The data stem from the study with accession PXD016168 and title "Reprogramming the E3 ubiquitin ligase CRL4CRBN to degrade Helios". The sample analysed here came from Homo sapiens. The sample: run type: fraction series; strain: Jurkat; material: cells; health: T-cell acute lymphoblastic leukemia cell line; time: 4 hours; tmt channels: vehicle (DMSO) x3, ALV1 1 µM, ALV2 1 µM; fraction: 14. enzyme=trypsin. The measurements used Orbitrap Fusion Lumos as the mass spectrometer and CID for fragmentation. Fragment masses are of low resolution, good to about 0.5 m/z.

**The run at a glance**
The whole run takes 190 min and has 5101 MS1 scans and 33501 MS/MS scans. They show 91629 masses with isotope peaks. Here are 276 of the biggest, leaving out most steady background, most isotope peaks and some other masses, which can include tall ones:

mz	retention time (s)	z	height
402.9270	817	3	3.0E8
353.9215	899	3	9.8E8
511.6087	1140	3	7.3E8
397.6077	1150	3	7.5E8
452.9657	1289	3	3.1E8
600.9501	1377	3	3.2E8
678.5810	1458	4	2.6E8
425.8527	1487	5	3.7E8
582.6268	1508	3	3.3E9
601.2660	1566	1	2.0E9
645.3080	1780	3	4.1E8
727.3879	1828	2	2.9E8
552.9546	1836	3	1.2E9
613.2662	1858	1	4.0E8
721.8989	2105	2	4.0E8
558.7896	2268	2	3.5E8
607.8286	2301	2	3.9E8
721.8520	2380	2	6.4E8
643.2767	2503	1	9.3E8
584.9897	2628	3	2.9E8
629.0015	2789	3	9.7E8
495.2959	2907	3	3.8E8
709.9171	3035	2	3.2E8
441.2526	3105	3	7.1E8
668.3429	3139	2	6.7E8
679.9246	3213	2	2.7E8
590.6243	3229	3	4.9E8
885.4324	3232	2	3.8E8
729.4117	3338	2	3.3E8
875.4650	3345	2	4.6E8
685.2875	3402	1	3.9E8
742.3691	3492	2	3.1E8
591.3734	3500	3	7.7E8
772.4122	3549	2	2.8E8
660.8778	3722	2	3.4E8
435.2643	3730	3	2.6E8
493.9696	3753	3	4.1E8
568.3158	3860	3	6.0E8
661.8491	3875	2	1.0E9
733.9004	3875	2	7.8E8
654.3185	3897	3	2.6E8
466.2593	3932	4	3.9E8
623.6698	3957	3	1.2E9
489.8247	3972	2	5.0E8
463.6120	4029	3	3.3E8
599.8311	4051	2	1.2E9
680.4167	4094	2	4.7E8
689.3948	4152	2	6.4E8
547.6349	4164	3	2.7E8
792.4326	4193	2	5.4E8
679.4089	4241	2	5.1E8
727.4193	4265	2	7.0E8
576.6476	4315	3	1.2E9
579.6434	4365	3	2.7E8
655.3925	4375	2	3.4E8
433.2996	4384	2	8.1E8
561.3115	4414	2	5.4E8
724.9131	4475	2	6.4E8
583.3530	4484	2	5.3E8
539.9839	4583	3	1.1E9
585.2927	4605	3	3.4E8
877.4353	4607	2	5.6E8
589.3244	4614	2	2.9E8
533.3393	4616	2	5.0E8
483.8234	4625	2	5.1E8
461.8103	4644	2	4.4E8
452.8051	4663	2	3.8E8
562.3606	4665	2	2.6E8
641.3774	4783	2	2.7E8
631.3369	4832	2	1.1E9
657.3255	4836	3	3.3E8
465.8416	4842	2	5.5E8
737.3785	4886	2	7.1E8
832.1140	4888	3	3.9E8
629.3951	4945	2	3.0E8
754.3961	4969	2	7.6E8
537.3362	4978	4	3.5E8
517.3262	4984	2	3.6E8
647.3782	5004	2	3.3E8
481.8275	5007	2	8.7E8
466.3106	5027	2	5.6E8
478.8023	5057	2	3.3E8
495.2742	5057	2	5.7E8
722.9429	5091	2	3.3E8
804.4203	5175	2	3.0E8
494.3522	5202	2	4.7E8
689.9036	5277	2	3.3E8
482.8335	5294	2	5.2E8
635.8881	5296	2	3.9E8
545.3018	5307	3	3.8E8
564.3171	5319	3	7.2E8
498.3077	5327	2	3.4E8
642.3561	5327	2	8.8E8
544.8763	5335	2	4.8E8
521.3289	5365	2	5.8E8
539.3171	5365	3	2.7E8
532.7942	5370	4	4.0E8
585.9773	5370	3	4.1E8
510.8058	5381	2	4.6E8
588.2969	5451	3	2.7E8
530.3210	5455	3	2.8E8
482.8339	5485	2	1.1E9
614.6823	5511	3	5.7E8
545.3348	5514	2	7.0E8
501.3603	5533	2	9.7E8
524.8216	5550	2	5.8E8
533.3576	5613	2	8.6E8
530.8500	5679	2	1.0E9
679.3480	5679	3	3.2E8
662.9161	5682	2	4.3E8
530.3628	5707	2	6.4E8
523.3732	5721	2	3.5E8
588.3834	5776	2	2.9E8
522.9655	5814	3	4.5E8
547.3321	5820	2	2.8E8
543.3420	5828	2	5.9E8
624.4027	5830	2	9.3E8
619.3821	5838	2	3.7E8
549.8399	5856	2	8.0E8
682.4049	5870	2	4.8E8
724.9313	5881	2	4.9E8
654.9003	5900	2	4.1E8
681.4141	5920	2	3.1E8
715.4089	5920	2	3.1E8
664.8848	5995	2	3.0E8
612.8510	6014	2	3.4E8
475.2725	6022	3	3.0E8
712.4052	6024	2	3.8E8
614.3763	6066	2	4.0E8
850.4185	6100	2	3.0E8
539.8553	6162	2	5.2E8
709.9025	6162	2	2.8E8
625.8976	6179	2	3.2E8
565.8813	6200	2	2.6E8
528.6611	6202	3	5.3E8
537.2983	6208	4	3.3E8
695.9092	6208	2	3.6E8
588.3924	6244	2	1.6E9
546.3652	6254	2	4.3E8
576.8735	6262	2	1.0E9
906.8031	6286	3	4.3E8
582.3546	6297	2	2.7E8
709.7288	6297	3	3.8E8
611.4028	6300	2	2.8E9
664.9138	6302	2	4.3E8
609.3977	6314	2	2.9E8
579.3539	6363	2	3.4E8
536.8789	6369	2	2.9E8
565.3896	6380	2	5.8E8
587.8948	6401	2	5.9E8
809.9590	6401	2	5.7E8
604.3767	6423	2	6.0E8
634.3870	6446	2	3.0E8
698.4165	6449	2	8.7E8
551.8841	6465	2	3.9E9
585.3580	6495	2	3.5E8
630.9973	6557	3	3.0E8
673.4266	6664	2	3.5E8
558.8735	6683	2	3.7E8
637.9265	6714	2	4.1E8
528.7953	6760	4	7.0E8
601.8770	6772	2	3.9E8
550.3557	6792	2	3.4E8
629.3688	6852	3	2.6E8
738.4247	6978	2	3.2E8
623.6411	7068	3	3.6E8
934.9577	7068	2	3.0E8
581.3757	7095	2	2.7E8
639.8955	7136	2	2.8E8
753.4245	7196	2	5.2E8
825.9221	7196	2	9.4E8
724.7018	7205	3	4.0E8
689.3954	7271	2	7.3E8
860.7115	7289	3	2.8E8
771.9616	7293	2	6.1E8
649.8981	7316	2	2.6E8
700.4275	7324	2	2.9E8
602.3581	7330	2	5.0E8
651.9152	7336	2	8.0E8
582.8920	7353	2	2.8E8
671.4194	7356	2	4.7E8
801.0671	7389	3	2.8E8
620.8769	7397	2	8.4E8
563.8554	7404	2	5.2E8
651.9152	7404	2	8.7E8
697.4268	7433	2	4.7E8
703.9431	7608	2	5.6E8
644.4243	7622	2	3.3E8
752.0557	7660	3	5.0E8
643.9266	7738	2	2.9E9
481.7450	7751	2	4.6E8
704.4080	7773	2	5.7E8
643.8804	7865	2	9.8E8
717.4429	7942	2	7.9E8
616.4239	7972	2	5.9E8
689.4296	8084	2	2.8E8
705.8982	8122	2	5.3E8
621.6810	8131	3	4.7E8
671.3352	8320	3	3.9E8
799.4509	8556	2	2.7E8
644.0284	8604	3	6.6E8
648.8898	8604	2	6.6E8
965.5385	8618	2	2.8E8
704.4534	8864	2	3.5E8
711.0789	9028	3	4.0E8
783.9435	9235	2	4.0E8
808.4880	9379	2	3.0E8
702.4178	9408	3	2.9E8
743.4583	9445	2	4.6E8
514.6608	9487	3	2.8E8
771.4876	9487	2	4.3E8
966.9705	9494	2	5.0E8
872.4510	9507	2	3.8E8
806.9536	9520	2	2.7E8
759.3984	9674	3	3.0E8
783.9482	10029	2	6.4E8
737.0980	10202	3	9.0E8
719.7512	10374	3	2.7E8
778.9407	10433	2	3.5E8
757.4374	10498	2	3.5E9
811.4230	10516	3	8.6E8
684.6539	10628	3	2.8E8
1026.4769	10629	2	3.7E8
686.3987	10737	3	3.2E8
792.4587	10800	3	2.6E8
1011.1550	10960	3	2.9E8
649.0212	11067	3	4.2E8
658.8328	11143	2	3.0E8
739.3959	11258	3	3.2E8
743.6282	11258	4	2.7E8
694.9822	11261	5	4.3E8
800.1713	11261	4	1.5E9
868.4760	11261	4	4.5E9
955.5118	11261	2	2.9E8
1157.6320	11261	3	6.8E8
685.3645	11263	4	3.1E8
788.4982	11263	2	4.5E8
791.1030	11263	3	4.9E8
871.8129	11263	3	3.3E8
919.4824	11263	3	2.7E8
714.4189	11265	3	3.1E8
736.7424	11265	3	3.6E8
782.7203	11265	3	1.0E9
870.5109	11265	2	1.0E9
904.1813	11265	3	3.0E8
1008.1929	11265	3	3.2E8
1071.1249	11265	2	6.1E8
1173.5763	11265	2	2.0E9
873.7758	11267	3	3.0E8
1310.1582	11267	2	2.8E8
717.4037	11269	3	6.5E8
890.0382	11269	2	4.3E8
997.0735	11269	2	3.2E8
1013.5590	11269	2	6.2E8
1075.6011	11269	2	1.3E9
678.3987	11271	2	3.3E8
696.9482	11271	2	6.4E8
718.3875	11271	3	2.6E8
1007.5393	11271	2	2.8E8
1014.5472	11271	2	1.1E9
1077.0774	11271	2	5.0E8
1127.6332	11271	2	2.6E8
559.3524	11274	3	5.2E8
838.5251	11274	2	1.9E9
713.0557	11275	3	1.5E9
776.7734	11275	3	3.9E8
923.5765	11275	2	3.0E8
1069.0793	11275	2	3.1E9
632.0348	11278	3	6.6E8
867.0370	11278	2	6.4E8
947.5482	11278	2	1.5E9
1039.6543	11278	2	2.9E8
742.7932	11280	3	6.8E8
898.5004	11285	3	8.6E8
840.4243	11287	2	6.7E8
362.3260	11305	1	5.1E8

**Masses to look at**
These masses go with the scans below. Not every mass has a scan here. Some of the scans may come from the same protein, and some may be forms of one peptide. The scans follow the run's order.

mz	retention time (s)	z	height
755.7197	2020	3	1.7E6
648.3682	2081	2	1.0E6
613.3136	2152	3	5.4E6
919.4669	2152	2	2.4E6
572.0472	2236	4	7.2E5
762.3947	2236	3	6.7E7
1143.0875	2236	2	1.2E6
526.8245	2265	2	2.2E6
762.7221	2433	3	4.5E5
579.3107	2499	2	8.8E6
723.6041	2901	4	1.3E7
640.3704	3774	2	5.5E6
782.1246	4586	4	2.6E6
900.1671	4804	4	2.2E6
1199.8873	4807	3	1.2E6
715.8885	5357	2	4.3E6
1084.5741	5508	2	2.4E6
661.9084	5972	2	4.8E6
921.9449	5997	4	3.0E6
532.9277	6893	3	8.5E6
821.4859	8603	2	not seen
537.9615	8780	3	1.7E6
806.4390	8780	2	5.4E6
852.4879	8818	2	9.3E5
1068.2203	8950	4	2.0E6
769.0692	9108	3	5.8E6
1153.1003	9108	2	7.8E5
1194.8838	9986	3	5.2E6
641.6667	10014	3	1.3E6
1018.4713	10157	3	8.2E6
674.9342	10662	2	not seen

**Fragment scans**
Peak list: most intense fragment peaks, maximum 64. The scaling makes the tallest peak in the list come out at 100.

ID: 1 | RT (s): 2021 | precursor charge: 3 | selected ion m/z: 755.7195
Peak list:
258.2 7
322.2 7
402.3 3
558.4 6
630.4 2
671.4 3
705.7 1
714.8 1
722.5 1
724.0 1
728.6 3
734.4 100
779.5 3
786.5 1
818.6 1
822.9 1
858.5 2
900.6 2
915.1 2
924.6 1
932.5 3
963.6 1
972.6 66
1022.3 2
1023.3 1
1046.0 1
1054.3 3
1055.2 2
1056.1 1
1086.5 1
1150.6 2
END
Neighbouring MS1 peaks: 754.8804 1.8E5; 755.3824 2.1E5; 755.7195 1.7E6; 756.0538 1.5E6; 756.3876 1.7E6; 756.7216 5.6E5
Peak labels: 322.2: y2+ +M(+15.99)R, 1150.6: y10+, 932.5: y14++, 402.3: b2+ +(+229.16)-GD, 630.4: b4+ +VE, 558.4: b6++ +QK(+229.16), 671.4: b8++ +PE, 779.5: b10++ +SE, 972.6: b14++
ID: (+229.16)-GDVEQK(+229.16)PESESALDM(+15.99)R
Confidence: secure, 99%

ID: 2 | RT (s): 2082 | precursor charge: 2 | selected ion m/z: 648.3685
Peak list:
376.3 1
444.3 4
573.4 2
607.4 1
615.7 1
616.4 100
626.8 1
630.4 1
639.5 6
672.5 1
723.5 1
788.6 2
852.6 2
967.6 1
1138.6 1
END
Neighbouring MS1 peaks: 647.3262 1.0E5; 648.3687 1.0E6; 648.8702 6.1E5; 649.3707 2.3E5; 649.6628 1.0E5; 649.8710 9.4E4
Peak labels: 376.3: y1+ +K(+229.16), 852.6: y5+, 444.3: b2+ +(+229.16)-VD, 573.4: b3+ +E, 672.5: b4+ +V, 607.4: y3-NH3+, 639.5: precursor-H2O++
ID: (+229.16)-VDEVM(+15.99)TK(+229.16)
Confidence: probable, 90%

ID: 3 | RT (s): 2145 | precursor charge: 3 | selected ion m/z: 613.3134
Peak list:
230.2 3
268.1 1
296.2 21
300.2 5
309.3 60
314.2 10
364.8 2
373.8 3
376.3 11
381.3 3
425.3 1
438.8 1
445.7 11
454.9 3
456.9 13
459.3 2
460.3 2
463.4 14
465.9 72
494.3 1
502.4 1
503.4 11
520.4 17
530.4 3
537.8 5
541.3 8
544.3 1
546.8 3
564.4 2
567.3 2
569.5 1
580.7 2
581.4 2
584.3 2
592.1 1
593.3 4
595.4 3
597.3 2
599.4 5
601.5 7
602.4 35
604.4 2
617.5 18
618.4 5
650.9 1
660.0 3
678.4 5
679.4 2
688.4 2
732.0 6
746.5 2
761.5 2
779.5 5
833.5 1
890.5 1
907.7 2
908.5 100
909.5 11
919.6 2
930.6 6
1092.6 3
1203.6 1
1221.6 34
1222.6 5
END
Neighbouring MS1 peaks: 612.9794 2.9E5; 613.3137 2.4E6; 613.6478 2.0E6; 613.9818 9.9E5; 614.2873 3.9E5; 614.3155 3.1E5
Peak labels: 376.3: y1+ +K(+229.16), 463.4: y2+ +S, 520.4: y3+ +G, 617.5: y4+ +P, 309.3: y4++, 746.5: y5+ +E, 373.8: y5++, 833.5: y6+ +S, 930.6: y7+ +P, 465.9: y7++, 460.3: b2+ +(+229.16)-ET, 678.4: b4+ +SM, 779.5: b5+ +T, 908.5: b6+ +E, 454.9: b6++, 1092.6: b8+ +PS, 546.8: b8++, 1221.6: b9+ +E, 660.0: b10++ +P, 688.4: b11++ +G, 599.4: y4-H2O+, 456.9: y7-H2O++, 445.7: b6-H2O++, 537.8: b8-H2O++, 602.4: b9-H2O++, 503.4: b7++ or y3-NH3+, 618.4: y4+ iso1, 909.5: b6+ iso1, 1222.6: b9+ iso1
ID: (+229.16)-ETSMTEPSEPGSK(+229.16)
Confidence: secure, 99%

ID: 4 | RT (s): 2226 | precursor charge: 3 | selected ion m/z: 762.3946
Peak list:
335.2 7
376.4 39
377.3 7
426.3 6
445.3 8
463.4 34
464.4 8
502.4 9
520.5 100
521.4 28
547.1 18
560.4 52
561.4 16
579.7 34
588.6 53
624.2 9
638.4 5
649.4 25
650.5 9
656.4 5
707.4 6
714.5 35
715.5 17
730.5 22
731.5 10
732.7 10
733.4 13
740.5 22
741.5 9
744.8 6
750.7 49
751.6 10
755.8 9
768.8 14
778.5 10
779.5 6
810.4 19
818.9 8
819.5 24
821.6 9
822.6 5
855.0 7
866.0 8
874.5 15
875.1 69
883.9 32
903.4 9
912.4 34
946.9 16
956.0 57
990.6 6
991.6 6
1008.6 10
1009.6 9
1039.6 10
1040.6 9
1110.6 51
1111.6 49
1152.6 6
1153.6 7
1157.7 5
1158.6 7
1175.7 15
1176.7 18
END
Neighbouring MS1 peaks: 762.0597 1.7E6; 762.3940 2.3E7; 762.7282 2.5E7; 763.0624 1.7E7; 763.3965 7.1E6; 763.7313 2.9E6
Peak labels: 376.4: y1+ +K(+229.16), 463.4: y2+ +S, 520.5: y3+ +G, 649.4: y4+ +E, 821.6: y6+ +AT, 1175.7: y9+ +PQE, 588.6: y9++, 624.2: y10++ +A, 445.3: b2+ +(+229.16)-SQ, 560.4: b3+ +D, 1039.6: b8+, 1110.6: b9+ +A, 768.8: b13++, 818.9: b14++ +T, 883.9: b15++ +E, 912.4: b16++ +G, 502.4: y3-H2O+, 1157.7: y9-H2O+, 1158.6: y9-NH3+, 740.5: b5-H2O+, 547.1: b9-H2O++, 874.5: b15-H2O++, 730.5: a5+, 377.3: y1+ iso1, 464.4: y2+ iso1, 521.4: y3+ iso1, 561.4: b3+ iso1, 650.5: y4+ iso1, 822.6: y6+ iso1
ID: (+229.16)-SQDPTPPSAPQEATEGSK(+229.16)
Confidence: secure, 99%

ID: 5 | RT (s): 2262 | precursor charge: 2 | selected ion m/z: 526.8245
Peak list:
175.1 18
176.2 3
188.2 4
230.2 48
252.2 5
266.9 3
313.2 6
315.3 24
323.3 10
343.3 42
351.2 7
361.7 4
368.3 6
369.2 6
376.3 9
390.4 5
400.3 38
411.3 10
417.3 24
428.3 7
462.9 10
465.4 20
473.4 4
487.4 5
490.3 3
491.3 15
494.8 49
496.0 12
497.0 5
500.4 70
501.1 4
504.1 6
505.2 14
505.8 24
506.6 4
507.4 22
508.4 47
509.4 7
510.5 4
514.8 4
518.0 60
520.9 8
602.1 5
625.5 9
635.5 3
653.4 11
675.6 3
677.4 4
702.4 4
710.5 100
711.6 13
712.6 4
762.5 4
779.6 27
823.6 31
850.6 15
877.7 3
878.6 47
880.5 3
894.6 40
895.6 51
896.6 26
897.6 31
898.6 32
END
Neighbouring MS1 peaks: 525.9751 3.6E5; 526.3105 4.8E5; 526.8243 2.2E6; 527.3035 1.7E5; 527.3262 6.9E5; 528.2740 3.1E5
Peak labels: 175.1: y1+ +R, 428.3: y4+ +PGV, 653.4: y6+ +QP, 710.5: y7+ +G, 343.3: b1+ +(+229.16)-L, 400.3: b2+ +G, 625.5: b4+ +QP, 779.6: b6+ +PG, 878.6: b7+ +V, 313.2: y3-H2O+, 411.3: y4-NH3+, 507.4: y5-H2O+, 635.5: y6-H2O+, 762.5: b6-NH3+, 315.3: a1+, 500.4: a3+, 850.6: a7+, 518.0: precursor-H2O++, 711.6: y7+ iso1
ID: (+229.16)-LGQPPGVR
Confidence: probable, 95%

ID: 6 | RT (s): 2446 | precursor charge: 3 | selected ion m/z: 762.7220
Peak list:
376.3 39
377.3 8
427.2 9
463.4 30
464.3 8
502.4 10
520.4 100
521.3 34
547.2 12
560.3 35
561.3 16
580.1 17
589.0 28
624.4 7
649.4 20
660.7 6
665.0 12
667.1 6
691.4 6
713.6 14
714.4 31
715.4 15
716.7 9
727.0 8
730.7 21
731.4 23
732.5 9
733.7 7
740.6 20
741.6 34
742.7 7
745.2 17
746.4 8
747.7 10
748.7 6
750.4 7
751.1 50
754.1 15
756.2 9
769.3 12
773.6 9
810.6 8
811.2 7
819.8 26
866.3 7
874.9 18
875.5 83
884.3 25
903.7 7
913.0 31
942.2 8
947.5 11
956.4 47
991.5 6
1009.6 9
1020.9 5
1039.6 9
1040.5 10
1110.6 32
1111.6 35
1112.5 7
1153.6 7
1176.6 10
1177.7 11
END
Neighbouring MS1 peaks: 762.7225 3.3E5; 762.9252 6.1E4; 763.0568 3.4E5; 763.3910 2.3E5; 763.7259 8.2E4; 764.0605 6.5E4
Relative to scan 4, this peptide measures about 0.98 Da heavier. The peaks in common include scan 4's b8+, b9+, y1+, y2+, y3+, y4+, y9++ and y10++.
Peak labels: 376.3: y1+ +K(+229.16), 463.4: y2+ +S, 520.4: y3+ +G, 649.4: y4+ +E, 750.4: y5+ +T, 1176.6: y9+, 589.0: y9++, 624.4: y10++ +A, 716.7: y12++ +PS, 560.3: b3+ +(+229.16)-SQD, 1039.6: b8+, 1110.6: b9+ +A, 956.4: b17++, 502.4: y3-H2O+, 427.2: b2-H2O+, 810.6: b14-H2O++, 874.9: b15-H2O++, 377.3: y1+ iso1, 464.3: y2+ iso1, 521.3: y3+ iso1, 561.3: b3+ iso1
ID: (+229.16)-SQDPTPPSAPQ(+0.98)EATEGSK(+229.16)
Confidence: probable, 95%

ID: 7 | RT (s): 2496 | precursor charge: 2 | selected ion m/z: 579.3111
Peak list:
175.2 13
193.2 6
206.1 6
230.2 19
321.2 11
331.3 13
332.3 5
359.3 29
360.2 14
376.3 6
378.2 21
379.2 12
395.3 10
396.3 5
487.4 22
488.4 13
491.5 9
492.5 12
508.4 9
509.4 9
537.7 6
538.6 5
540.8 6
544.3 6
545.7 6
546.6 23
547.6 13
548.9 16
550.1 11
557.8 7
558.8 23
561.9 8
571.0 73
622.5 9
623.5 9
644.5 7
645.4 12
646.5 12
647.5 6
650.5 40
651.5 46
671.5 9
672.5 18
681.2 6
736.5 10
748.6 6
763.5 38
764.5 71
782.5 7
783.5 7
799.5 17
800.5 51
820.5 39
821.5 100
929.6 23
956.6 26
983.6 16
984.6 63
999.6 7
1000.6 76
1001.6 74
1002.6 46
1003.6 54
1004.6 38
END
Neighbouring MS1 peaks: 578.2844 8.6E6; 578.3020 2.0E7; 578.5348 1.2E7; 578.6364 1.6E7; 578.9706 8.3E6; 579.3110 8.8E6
Peak labels: 175.2: y1+ +R, 395.3: y3+ +GY, 508.4: y4+ +L, 671.5: y5+ +Y, 799.5: y6+ +Q, 359.3: b1+ +(+229.16)-E, 487.4: b2+ +Q, 650.5: b3+ +Y, 763.5: b4+ +L, 820.5: b5+ +G, 983.6: b6+ +Y, 321.2: y2-NH3+, 378.2: y3-NH3+, 782.5: y6-NH3+, 331.3: a1+, 622.5: a3+
ID: (+229.16)-EQYLGYR
Confidence: secure, 99%

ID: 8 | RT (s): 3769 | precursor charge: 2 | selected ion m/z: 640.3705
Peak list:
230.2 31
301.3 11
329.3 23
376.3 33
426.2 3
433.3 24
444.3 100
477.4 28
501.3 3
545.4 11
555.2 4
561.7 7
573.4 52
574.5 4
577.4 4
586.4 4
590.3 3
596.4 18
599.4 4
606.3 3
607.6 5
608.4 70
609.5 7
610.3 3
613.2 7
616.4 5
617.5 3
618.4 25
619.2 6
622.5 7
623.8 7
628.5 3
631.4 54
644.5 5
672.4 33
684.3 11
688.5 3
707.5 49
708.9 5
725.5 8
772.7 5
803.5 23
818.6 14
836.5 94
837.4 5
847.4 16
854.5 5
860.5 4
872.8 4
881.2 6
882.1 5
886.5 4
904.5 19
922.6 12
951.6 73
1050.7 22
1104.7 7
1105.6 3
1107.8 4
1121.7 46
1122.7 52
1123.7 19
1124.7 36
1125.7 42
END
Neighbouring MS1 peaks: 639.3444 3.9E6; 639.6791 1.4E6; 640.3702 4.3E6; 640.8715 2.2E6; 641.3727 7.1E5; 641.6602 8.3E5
Compared with scan 2, this peptide measures about 16.00 Da lighter. The peaks in common include that scan's b2+, b3+, b4+ and y1+. Shifted by that mass: scan 2's y5+ to 836.5.
Peak labels: 376.3: y1+ +K(+229.16), 477.4: y2+ +T, 608.4: y3+ +M, 707.5: y4+ +V, 836.5: y5+ +E, 951.6: y6+ +D, 329.3: b1+ +(+229.16)-V, 444.3: b2+ +D, 573.4: b3+ +E, 672.4: b4+ +V, 803.5: b5+ +M, 904.5: b6+ +T, 818.6: y5-H2O+, 886.5: b6-H2O+, 301.3: a1+, 545.4: a3+, 644.5: a4+, 631.4: precursor-H2O++, 574.5: b3+ iso1, 609.5: y3+ iso1, 837.4: y5+ iso1
ID: (+229.16)-VDEVMTK(+229.16)
Confidence: secure, 99%

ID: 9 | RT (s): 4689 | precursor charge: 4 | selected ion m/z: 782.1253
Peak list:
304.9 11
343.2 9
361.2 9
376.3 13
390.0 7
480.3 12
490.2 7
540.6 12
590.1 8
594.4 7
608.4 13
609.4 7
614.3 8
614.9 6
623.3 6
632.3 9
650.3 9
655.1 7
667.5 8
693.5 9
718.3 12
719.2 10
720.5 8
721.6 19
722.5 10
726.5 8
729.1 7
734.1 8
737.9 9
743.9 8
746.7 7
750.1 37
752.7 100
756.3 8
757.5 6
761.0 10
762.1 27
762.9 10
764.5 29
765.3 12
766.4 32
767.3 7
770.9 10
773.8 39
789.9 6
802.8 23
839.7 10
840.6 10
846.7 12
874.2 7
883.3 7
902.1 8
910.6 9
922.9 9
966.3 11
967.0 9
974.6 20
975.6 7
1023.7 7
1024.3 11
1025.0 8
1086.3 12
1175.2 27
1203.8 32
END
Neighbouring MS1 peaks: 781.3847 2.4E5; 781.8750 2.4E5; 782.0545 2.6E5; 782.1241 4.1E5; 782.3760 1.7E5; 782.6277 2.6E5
Peak labels: none
ID: none found

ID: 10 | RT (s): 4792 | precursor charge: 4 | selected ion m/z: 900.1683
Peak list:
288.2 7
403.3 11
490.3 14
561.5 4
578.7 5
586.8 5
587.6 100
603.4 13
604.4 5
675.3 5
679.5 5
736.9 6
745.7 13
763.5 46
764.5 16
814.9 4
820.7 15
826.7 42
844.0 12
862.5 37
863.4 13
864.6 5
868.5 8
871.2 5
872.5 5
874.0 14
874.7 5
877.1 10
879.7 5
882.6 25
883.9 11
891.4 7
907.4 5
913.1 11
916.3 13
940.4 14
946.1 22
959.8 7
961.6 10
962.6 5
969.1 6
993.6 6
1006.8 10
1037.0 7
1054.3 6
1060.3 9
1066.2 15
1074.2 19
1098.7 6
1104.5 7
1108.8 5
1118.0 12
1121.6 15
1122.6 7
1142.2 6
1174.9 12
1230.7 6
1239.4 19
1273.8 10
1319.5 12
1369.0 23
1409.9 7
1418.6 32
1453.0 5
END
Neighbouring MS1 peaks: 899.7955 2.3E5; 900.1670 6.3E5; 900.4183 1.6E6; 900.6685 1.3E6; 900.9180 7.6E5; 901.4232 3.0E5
Peak labels: 288.2: y2+ +LR, 403.3: y3+ +D, 490.3: y4+ +S, 603.4: y5+ +L, 763.5: y6+ +C(+57.02), 862.5: y7+ +V, 961.6: y8+ +V, 1121.6: y9+ +C(+57.02), 561.5: y9++, 587.6: b6++, 679.5: b8++ +PS, 736.9: b9++ +D, 916.3: b12++ +DEN, 959.8: b13++ +S, 1074.2: b15++ +DN, 1118.0: b16++ +S, 1174.9: b17++ +N, 1239.4: b18++ +E, 1319.5: b19++ +C(+57.02), 1369.0: b20++ +V, 1418.6: b21++ +V, 1104.5: y9-NH3+, 604.4: y5+ iso1, 764.5: y6+ iso1, 863.4: y7+ iso1, 962.6: y8+ iso1, 1122.6: y9+ iso1
ID: (+229.16)-NNQETK(+229.16)PSDDENSDNSNEC(+57.02)VVC(+57.02)LSDLR
Confidence: secure, 99%

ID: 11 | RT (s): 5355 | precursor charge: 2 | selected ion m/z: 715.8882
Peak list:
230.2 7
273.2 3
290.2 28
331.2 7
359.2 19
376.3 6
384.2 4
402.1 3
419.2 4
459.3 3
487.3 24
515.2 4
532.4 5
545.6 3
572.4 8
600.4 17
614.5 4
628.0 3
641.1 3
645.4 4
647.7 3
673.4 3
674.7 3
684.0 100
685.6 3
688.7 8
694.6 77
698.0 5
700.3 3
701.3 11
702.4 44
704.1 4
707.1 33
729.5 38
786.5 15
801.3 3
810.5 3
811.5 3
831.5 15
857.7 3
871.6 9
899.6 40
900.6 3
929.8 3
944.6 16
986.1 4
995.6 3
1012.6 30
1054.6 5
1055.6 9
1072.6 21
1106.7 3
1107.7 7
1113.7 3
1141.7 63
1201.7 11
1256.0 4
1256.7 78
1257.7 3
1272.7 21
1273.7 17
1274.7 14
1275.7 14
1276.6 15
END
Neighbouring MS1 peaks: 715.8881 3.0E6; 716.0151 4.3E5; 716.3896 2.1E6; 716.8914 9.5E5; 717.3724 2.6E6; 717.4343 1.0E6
Peak labels: 290.2: y2+ +DR, 419.2: y3+ +E, 532.4: y4+ +I, 645.4: y5+ +L, 702.4: y6+ +G, 831.5: y7+ +E, 944.6: y8+ +I, 1072.6: y9+ +Q, 359.2: b1+ +(+229.16)-E, 487.3: b2+ +Q, 600.4: b3+ +I, 729.5: b4+ +E, 786.5: b5+ +G, 899.6: b6+ +L, 1012.6: b7+ +I, 1141.7: b8+ +E, 1256.7: b9+ +D, 273.2: y2-NH3+, 402.1: y3-NH3+, 515.2: y4-NH3+, 1054.6: y9-H2O+, 1055.6: y9-NH3+, 995.6: b7-NH3+, 331.2: a1+, 459.3: a2+, 572.4: a3+, 871.6: a6+, 1113.7: a8+, 707.1: precursor-H2O++, 900.6: b6+ iso1, 1257.7: b9+ iso1
ID: (+229.16)-EQIEGLIEDR
Confidence: secure, 99%

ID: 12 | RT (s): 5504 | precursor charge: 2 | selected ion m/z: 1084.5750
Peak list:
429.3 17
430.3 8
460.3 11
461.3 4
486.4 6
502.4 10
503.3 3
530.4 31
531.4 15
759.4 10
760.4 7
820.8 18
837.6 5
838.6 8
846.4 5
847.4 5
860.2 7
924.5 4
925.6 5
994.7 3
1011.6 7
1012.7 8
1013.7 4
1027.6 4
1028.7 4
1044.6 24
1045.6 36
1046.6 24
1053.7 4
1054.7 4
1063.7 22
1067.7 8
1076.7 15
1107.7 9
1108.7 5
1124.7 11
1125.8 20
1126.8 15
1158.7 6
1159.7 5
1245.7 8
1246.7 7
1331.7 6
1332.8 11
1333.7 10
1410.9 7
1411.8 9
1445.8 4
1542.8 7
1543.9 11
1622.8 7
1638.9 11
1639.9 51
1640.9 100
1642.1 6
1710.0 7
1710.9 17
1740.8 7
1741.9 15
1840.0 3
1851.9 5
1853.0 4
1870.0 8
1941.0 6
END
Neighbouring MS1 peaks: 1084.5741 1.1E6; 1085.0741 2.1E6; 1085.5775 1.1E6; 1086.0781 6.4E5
Peak labels: 460.3: y4+, 759.4: y7+ +PSD, 846.4: y8+ +S, 1044.6: y10+ +PT, 1331.7: y13+ +SSL, 1638.9: y16+ +PPI, 429.3: b2+ +(+229.16)-AQ, 530.4: b3+ +T, 837.6: b6+ +PPI, 924.5: b7+ +S, 1011.6: b8+ +S, 1124.7: b9+ +L, 1027.6: y10-NH3+, 925.6: y18-H2O++, 994.7: b8-NH3+, 1107.7: b9-NH3+, 502.4: a3+, 461.3: y4+ iso1, 1108.7: b9-NH3+ iso1
ID: (+229.16)-AQTPPISSLPTSPSDEVGR
Confidence: secure, 99%

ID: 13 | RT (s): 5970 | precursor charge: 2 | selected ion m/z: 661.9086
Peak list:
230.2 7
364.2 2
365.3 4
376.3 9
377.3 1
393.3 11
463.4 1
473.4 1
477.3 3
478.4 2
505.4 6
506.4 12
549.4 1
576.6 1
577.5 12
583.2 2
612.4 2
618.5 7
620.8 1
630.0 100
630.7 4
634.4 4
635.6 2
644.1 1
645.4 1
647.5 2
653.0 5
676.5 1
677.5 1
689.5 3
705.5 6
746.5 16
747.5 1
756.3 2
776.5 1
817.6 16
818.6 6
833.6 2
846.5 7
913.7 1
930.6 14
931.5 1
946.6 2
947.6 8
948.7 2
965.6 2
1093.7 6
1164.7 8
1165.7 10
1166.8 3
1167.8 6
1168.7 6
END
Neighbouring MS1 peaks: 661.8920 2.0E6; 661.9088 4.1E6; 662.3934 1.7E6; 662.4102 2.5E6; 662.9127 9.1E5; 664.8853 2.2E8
Peak labels: 376.3: y1+ +K(+229.16), 505.4: y2+ +E, 618.5: y3+ +L, 689.5: y4+ +A, 746.5: y5+ +G, 817.6: y6+ +A, 930.6: y7+ +L, 393.3: b1+ +(+229.16)-Y, 506.4: b2+ +L, 577.5: b3+ +A, 634.4: b4+ +G, 705.5: b5+ +A, 947.6: b7+ +LE, 365.3: a1+, 653.0: precursor-H2O++, 377.3: y1+ iso1, 635.6: b4+ iso1, 747.5: y5+ iso1, 931.5: y7+ iso1, 948.7: b7+ iso1
ID: (+229.16)-YLAGALEK(+229.16)
Confidence: secure, 99%

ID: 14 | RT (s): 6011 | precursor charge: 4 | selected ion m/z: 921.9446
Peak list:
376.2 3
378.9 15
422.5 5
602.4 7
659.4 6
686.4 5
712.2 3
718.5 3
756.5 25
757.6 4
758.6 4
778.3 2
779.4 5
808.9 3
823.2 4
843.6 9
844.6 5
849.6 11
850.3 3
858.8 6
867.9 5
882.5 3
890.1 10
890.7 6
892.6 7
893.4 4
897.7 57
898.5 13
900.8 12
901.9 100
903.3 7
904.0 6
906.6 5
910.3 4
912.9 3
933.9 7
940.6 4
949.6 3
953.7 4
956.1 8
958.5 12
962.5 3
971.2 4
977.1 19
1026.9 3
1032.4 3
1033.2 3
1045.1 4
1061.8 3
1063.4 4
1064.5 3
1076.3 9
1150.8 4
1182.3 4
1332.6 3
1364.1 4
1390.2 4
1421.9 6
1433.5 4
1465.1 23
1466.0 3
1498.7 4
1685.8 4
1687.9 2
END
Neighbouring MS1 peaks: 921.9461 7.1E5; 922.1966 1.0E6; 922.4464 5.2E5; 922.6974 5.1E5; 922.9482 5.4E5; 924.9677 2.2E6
Peak labels: 376.2: y1+ +K(+229.16), 602.4: y3+ +PE, 659.4: y4+ +G, 756.5: y5+ +P, 378.9: y5++, 843.6: y6+ +S, 958.5: y7+ +D, 953.7: y16++, 1390.2: y25++, 906.6: b6+, 933.9: b16++, 1076.3: b19++ +PTS, 1421.9: b25++, 1465.1: b26++ +S, 940.6: y7-H2O+, 949.6: a7+, 757.6: y5+ iso1, 844.6: y6+ iso1
ID: (+229.16)-ALSEEM(+15.99)ADTLEEGSASPTSPDYSLDSPGPEK(+229.16)
Confidence: probable, 90%

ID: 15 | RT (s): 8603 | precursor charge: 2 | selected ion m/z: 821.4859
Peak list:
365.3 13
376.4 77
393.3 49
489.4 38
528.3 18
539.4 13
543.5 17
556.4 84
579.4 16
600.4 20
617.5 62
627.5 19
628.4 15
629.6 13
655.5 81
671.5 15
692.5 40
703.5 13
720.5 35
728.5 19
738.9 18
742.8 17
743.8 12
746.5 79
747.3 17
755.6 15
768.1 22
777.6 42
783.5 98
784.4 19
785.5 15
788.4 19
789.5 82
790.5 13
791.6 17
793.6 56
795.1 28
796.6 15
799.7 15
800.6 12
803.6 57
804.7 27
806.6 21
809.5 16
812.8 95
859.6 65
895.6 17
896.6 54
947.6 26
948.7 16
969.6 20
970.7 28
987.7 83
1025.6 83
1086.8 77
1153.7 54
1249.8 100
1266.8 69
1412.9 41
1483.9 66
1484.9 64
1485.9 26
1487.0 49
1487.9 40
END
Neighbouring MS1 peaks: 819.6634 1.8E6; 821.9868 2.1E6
Peak labels: 376.4: y1+ +K(+229.16), 489.4: y2+ +L, 617.5: y3+ +Q, 746.5: y4+ +E, 859.6: y5+ +L, 987.7: y6+ +Q, 1086.8: y7+ +V, 1249.8: y8+ +Y, 393.3: b1+ +(+229.16)-Y, 556.4: b2+ +Y, 655.5: b3+ +V, 783.5: b4+ +Q, 896.6: b5+ +L, 1025.6: b6+ +E, 1153.7: b7+ +Q, 1266.8: b8+ +L, 600.4: y3-NH3+, 728.5: y4-H2O+, 969.6: y6-H2O+, 970.7: y6-NH3+, 539.4: b2-NH3+, 365.3: a1+, 528.3: a2+, 627.5: a3+, 812.8: precursor-H2O++, 747.3: y4+ iso1, 784.4: b4+ iso1
ID: (+229.16)-YYVQLEQLK(+229.16)
Confidence: secure, 99%

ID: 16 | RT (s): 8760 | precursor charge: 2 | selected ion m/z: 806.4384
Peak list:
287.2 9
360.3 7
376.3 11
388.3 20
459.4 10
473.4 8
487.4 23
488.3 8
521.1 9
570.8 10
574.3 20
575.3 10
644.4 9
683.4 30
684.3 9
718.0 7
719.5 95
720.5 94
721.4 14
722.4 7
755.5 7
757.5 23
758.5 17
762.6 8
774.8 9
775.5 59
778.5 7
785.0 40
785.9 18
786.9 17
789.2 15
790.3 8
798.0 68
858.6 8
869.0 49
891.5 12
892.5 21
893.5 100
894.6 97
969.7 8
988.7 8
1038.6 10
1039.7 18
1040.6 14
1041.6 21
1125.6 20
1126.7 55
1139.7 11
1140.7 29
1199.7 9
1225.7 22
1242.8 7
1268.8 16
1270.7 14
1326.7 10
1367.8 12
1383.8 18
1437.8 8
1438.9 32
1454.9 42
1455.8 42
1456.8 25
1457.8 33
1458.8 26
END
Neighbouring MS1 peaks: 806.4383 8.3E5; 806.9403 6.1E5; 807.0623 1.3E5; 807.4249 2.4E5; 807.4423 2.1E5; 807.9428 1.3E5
Peak labels: 473.4: y4+, 719.5: y6+ +FV, 891.5: y8+ +GD, 1038.6: y9+ +F, 1125.6: y10+ +S, 287.2: b1+ +(+229.16)-G, 388.3: b2+ +T, 487.4: b3+ +V, 574.3: b4+ +S, 721.4: b5+ +F, 778.5: b6+ +G, 893.5: b7+ +D, 1040.6: b8+ +F, 1139.7: b9+ +V, 1437.8: b12+ +QVA, 459.4: a3+, 488.3: b3+ iso1, 722.4: b5+ iso1
ID: (+229.16)-GTVSFGDFVQVAR
Confidence: secure, 99%

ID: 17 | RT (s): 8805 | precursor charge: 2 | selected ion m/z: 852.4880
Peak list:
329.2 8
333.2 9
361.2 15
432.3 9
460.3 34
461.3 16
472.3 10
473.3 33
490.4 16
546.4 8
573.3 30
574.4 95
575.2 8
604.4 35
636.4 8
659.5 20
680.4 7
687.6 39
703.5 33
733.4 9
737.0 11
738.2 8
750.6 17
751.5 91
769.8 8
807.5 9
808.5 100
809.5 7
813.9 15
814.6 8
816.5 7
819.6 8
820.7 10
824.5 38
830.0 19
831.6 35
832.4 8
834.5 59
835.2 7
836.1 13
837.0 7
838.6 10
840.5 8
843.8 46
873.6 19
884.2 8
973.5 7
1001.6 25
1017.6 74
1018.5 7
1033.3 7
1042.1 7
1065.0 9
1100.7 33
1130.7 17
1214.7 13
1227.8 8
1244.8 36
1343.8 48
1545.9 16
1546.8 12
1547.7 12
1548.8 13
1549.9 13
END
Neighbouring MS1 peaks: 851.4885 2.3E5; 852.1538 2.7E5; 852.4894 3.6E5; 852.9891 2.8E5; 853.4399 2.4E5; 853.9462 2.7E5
Peak labels: 490.4: y3+ +GGK(+229.16), 604.4: y4+ +N, 703.5: y5+ +V, 831.6: y6+ +Q, 1017.6: y7+ +W, 1130.7: y8+ +I, 1244.8: y9+ +N, 1343.8: y10+ +V, 361.2: b1+ +(+229.16)-M, 460.3: b2+ +V, 574.4: b3+ +N, 687.6: b4+ +I, 873.6: b5+ +W, 1001.6: b6+ +Q, 1100.7: b7+ +V, 1214.7: b8+ +N, 472.3: y3-H2O+, 473.3: y3-NH3+, 814.6: y6-NH3+, 1227.8: y9-NH3+, 333.2: a1+, 432.3: a2+, 546.4: a3+, 659.5: a4+, 843.8: precursor-H2O++, 575.2: b3+ iso1, 832.4: y6+ iso1, 1018.5: y7+ iso1
ID: (+229.16)-MVNIWQVNGGK(+229.16)
Confidence: secure, 99%

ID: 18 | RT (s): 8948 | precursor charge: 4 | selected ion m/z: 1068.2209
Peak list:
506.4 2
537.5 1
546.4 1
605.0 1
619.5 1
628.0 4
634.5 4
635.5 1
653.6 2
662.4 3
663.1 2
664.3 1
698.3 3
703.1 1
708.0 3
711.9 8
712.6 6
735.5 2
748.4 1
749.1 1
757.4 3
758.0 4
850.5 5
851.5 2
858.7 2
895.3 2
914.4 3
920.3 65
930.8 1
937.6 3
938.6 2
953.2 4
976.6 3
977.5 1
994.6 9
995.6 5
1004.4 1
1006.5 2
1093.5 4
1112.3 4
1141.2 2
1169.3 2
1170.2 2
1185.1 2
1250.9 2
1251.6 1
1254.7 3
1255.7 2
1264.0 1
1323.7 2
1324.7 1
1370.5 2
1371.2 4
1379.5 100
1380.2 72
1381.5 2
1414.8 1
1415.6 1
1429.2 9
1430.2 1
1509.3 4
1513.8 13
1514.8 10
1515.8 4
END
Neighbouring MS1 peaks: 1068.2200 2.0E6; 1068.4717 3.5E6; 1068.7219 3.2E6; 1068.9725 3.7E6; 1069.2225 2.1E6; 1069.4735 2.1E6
Peak labels: 1169.3: y20++, 1379.5: y23++ +PC(+57.02)Y, 506.4: b2+ +(+229.16)-YI, 634.5: b3+ +Q, 735.5: b4+ +T, 850.5: b5+ +D, 937.6: b6+ +S, 994.6: b7+ +G, 1254.7: b9+ +PY, 1513.8: b11+ +C(+57.02)V, 976.6: b7-H2O+, 635.5: b3+ iso1, 851.5: b5+ iso1, 938.6: b6+ iso1, 977.5: b7-H2O+ iso1, 995.6: b7+ iso1, 1255.7: b9+ iso1, 1514.8: b11+ iso1
ID: (+229.16)-YIQTDSGPYC(+57.02)VPC(+57.02)YDNTFANTC(+57.02)AEC(+57.02)QQLIGHDSR
Confidence: probable, 90%

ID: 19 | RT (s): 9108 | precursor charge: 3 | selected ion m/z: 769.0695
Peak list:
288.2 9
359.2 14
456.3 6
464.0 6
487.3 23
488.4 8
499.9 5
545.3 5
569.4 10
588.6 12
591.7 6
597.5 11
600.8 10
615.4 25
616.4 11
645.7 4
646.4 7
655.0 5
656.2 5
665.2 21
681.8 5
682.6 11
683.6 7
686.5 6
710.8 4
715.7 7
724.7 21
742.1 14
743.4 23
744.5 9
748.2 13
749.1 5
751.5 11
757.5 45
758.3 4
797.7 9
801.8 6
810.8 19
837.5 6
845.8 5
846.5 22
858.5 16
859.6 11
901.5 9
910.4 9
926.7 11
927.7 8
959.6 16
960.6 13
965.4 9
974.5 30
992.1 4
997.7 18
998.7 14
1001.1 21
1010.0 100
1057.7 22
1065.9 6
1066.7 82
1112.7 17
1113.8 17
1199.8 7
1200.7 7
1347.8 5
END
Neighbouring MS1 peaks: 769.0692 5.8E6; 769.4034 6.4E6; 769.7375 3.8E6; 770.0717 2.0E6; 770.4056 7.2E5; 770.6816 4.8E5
Peak labels: 288.2: y2+ +LR, 359.2: y3+ +A, 487.3: y4+ +Q, 615.4: y5+ +Q, 686.5: y6+ +A, 743.4: y7+ +G, 858.5: y8+ +D, 959.6: y9+ +T, 597.5: y11++ +SM(+15.99), 655.0: y12++ +D, 456.3: b2+ +(+229.16)-II, 569.4: b3+ +I, 682.6: b4+ +L, 797.7: b5+ +D, 926.7: b6+ +E, 997.7: b7+ +A, 1112.7: b8+ +D, 1199.8: b9+ +S, 600.8: b9++, 724.7: b11++ +M(+15.99)T, 810.8: b13++ +DG, 910.4: b15++ +AQ, 974.5: b16++ +Q, 588.6: y11-H2O++, 488.4: y4+ iso1, 616.4: y5+ iso1, 744.5: y7+ iso1, 859.6: y8+ iso1, 927.7: b6+ iso1, 998.7: b7+ iso1
ID: (+229.16)-IIILDEADSM(+15.99)TDGAQQALR
Confidence: secure, 99%

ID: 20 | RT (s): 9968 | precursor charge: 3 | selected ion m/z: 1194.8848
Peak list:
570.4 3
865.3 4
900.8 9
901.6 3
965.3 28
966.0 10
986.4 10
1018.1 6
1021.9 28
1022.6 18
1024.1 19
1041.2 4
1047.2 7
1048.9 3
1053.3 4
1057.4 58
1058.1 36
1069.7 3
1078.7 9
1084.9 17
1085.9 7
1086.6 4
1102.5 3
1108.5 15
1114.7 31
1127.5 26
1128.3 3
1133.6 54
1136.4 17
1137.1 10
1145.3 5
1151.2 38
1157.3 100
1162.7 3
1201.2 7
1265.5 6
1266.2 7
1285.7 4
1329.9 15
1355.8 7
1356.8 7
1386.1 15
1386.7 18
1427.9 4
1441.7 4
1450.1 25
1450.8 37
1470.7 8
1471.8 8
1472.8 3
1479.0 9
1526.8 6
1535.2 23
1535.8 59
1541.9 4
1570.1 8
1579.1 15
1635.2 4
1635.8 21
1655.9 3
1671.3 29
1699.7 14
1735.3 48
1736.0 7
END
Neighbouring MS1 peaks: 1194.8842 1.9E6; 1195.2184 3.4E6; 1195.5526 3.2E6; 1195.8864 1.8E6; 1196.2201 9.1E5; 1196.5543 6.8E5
Peak labels: 1470.7: y15+, 1541.9: y16+ +A, 1329.9: y27++, 1285.7: b10+, 900.8: b15++, 965.3: b16++ +E, 1021.9: b17++ +L, 1057.4: b18++ +A, 1136.4: b20++ +GT, 1386.1: b24++, 1450.1: b25++ +Q, 1535.2: b27++ +GL, 1471.8: y15+ iso1
ID: (+229.16)-DSGC(+57.02)FEGSESGRDDAELAGTEEQLQGLSLAGAP
Confidence: probable, 90%

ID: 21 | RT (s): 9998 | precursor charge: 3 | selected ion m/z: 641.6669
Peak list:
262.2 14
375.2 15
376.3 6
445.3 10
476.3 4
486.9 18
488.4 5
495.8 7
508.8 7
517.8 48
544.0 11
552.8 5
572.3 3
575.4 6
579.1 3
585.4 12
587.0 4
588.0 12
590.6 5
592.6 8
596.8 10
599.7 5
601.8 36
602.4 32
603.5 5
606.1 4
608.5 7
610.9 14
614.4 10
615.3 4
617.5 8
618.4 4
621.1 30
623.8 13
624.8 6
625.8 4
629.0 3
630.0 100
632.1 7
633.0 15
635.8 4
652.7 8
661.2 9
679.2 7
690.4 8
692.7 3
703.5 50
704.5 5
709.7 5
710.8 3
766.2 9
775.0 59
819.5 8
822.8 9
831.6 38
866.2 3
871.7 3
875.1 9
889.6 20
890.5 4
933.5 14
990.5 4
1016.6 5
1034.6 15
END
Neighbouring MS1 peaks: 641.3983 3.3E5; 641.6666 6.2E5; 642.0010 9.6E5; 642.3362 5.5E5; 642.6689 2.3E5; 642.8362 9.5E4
Peak labels: 262.2: y2+ +SR, 375.2: y3+ +L, 488.4: y4+ +L, 602.4: y5+ +N, 703.5: y6+ +T, 889.6: y7+ +W, 445.3: y7++, 990.5: y8+ +T, 495.8: y8++, 552.8: y9++ +N, 617.5: y10++ +E, 476.3: b2+ +(+229.16)-VM(+15.99), 575.4: b3+ +V, 690.4: b4+ +D, 819.5: b5+ +E, 933.5: b6+ +N, 1034.6: b7+ +T, 517.8: b7++, 610.9: b8++ +W, 661.2: b9++ +T, 775.0: b11++ +NL, 831.6: b12++ +L, 875.1: b13++ +S, 585.4: y5-NH3+, 486.9: y8-H2O++, 544.0: y9-H2O++, 1016.6: b7-H2O+, 508.8: b7-H2O++, 601.8: b8-H2O++, 766.2: b11-H2O++, 603.5: y5+ iso1, 704.5: y6+ iso1, 890.5: y7+ iso1
ID: (+229.16)-VM(+15.99)VDENTWTNLLSR
Confidence: secure, 99%

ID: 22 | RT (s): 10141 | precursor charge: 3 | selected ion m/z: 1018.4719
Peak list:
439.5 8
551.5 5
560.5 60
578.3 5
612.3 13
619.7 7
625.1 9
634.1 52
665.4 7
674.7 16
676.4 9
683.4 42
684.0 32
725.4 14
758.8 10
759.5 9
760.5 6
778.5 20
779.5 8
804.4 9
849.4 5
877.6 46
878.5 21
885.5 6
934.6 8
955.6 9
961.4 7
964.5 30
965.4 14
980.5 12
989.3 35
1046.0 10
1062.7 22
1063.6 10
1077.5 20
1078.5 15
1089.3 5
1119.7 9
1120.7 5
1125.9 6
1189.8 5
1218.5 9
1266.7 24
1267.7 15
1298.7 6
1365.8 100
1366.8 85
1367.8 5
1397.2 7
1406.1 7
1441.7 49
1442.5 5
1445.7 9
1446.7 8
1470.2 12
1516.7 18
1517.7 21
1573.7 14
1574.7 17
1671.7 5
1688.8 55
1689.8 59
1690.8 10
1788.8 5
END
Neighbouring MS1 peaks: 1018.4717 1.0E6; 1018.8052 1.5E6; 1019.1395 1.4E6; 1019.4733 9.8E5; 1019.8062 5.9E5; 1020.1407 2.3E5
Peak labels: 676.4: y7+, 804.4: y8+ +Q, 964.5: y9+ +C(+57.02), 1077.5: y10+ +L, 1688.8: y16+, 578.3: b3+ +(+229.16)-C(+57.02)ST, 665.4: b4+ +S, 778.5: b5+ +L, 877.6: b6+ +V, 934.6: b7+ +G, 1062.7: b8+ +Q, 1119.7: b9+ +G, 560.5: b9++, 1266.7: b10+ +F, 634.1: b10++, 1365.8: b11+ +V, 683.4: b11++, 989.3: b17++, 1046.0: b18++ +L, 1125.9: b19++ +C(+57.02), 1189.8: b20++ +Q, 1218.5: b21++ +G, 1573.7: y15-H2O+, 1574.7: y15-NH3+, 1671.7: y16-NH3+, 885.5: y17-H2O++, 1445.7: b12-NH3+, 779.5: b5+ iso1, 878.5: b6+ iso1, 965.4: y9+ iso1, 1063.6: b8+ iso1, 1078.5: y10+ iso1, 1120.7: b9+ iso1, 1267.7: b10+ iso1, 1366.8: b11+ iso1, 1446.7: b12-NH3+ iso1, 1689.8: y16+ iso1
ID: (+229.16)-C(+57.02)STSLVGQGFVPDGDQVLC(+57.02)QGC(+57.02)SQAGP
Confidence: secure, 99%

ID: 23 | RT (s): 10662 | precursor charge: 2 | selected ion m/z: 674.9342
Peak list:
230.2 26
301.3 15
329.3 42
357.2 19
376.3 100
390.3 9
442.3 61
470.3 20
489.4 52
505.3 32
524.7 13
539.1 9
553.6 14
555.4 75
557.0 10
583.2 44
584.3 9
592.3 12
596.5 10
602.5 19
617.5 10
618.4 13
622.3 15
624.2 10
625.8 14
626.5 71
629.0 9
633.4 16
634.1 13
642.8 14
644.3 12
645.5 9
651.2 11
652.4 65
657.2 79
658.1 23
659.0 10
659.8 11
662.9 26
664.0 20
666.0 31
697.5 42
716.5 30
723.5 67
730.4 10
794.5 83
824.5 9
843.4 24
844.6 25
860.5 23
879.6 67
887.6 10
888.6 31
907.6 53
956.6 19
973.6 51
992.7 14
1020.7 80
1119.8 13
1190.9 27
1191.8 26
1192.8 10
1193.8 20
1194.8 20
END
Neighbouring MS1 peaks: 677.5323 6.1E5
Peak labels: 376.3: y1+ +K(+229.16), 505.3: y2+ +E, 652.4: y3+ +F, 723.5: y4+ +A, 794.5: y5+ +A, 907.6: y6+ +L, 1020.7: y7+ +L, 329.3: b1+ +(+229.16)-V, 442.3: b2+ +L, 555.4: b3+ +L, 626.5: b4+ +A, 697.5: b5+ +A, 844.6: b6+ +F, 973.6: b7+ +E, 301.3: a1+, 666.0: precursor-H2O++
ID: (+229.16)-VLLAAFEK(+229.16)
Confidence: secure, 99%

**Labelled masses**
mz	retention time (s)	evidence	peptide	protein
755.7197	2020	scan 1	(+229.16)-GDVEQK(+229.16)PESESALDM(+15.99)R	HERC1
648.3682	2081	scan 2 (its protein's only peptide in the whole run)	(+229.16)-VDEVM(+15.99)TK(+229.16)	THG1L (rests on one peptide)
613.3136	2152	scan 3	(+229.16)-ETSMTEPSEPGSK(+229.16)	GPATCH8
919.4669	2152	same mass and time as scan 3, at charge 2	(+229.16)-ETSMTEPSEPGSK(+229.16)	GPATCH8
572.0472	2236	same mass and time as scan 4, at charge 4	(+229.16)-SQDPTPPSAPQEATEGSK(+229.16)	PPP6R1
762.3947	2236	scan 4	(+229.16)-SQDPTPPSAPQEATEGSK(+229.16)	PPP6R1
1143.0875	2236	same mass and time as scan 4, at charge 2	(+229.16)-SQDPTPPSAPQEATEGSK(+229.16)	PPP6R1
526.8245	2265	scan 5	(+229.16)-LGQPPGVR	PPP6R1
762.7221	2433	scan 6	(+229.16)-SQDPTPPSAPQ(+0.98)EATEGSK(+229.16)	PPP6R1
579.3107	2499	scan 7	(+229.16)-EQYLGYR	NUP58
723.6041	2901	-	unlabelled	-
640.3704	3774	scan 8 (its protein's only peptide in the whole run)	(+229.16)-VDEVMTK(+229.16)	THG1L (rests on one peptide)
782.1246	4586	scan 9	unlabelled	-
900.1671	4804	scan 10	(+229.16)-NNQETK(+229.16)PSDDENSDNSNEC(+57.02)VVC(+57.02)LSDLR	MGRN1
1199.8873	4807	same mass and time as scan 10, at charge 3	(+229.16)-NNQETK(+229.16)PSDDENSDNSNEC(+57.02)VVC(+57.02)LSDLR	MGRN1
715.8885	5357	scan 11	(+229.16)-EQIEGLIEDR	CCDC77
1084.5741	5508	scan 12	(+229.16)-AQTPPISSLPTSPSDEVGR	HERC1
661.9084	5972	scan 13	(+229.16)-YLAGALEK(+229.16)	HERC1
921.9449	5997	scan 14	(+229.16)-ALSEEM(+15.99)ADTLEEGSASPTSPDYSLDSPGPEK(+229.16)	SASH3
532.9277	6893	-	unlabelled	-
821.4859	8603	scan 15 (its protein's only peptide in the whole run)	(+229.16)-YYVQLEQLK(+229.16)	SH3BP5 (rests on one peptide)
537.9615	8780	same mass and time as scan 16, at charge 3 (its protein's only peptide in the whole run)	(+229.16)-GTVSFGDFVQVAR	STXBP4 (rests on one peptide)
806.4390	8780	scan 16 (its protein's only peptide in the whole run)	(+229.16)-GTVSFGDFVQVAR	STXBP4 (rests on one peptide)
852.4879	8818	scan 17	(+229.16)-MVNIWQVNGGK(+229.16)	HERC1
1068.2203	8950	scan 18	(+229.16)-YIQTDSGPYC(+57.02)VPC(+57.02)YDNTFANTC(+57.02)AEC(+57.02)QQLIGHDSR	FHL3
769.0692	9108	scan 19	(+229.16)-IIILDEADSM(+15.99)TDGAQQALR	RFC2
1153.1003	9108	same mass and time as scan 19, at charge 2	(+229.16)-IIILDEADSM(+15.99)TDGAQQALR	RFC2
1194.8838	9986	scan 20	(+229.16)-DSGC(+57.02)FEGSESGRDDAELAGTEEQLQGLSLAGAP	SASH3
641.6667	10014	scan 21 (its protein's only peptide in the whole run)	(+229.16)-VM(+15.99)VDENTWTNLLSR	CEP44 (rests on one peptide)
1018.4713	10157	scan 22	(+229.16)-C(+57.02)STSLVGQGFVPDGDQVLC(+57.02)QGC(+57.02)SQAGP	FHL3
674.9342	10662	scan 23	(+229.16)-VLLAAFEK(+229.16)	MGRN1

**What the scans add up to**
- Scans 1, 12, 13 and 17: 4 peptides of Probable E3 ubiquitin-protein ligase HERC1 (HERC1, Q15751). These scans cover residues 2426-2441, 2699-2717 and 3500-3518 of its 4861 residues.
- Scans 4, 5 and 6: 2 peptides of Serine/threonine-protein phosphatase 6 regulatory subunit 1 (PPP6R1, Q9UPN7). These scans cover residues 656-663 and 770-787 of its 881 residues.
- Scans 10 and 23: 2 peptides of E3 ubiquitin-protein ligase MGRN1 (MGRN1, O60291). These scans cover residues 219-226 and 260-286 of its 552 residues.
- Scans 14 and 20: 2 peptides of SAM and SH3 domain-containing protein 3 (SASH3, O75995). These scans cover residues 95-125 and 348-380 of its 380 residues.
- Scans 18 and 22: 2 peptides of Four and a half LIM domains protein 3 (FHL3, Q13643). These scans cover residues 19-52 and 254-280 of its 280 residues.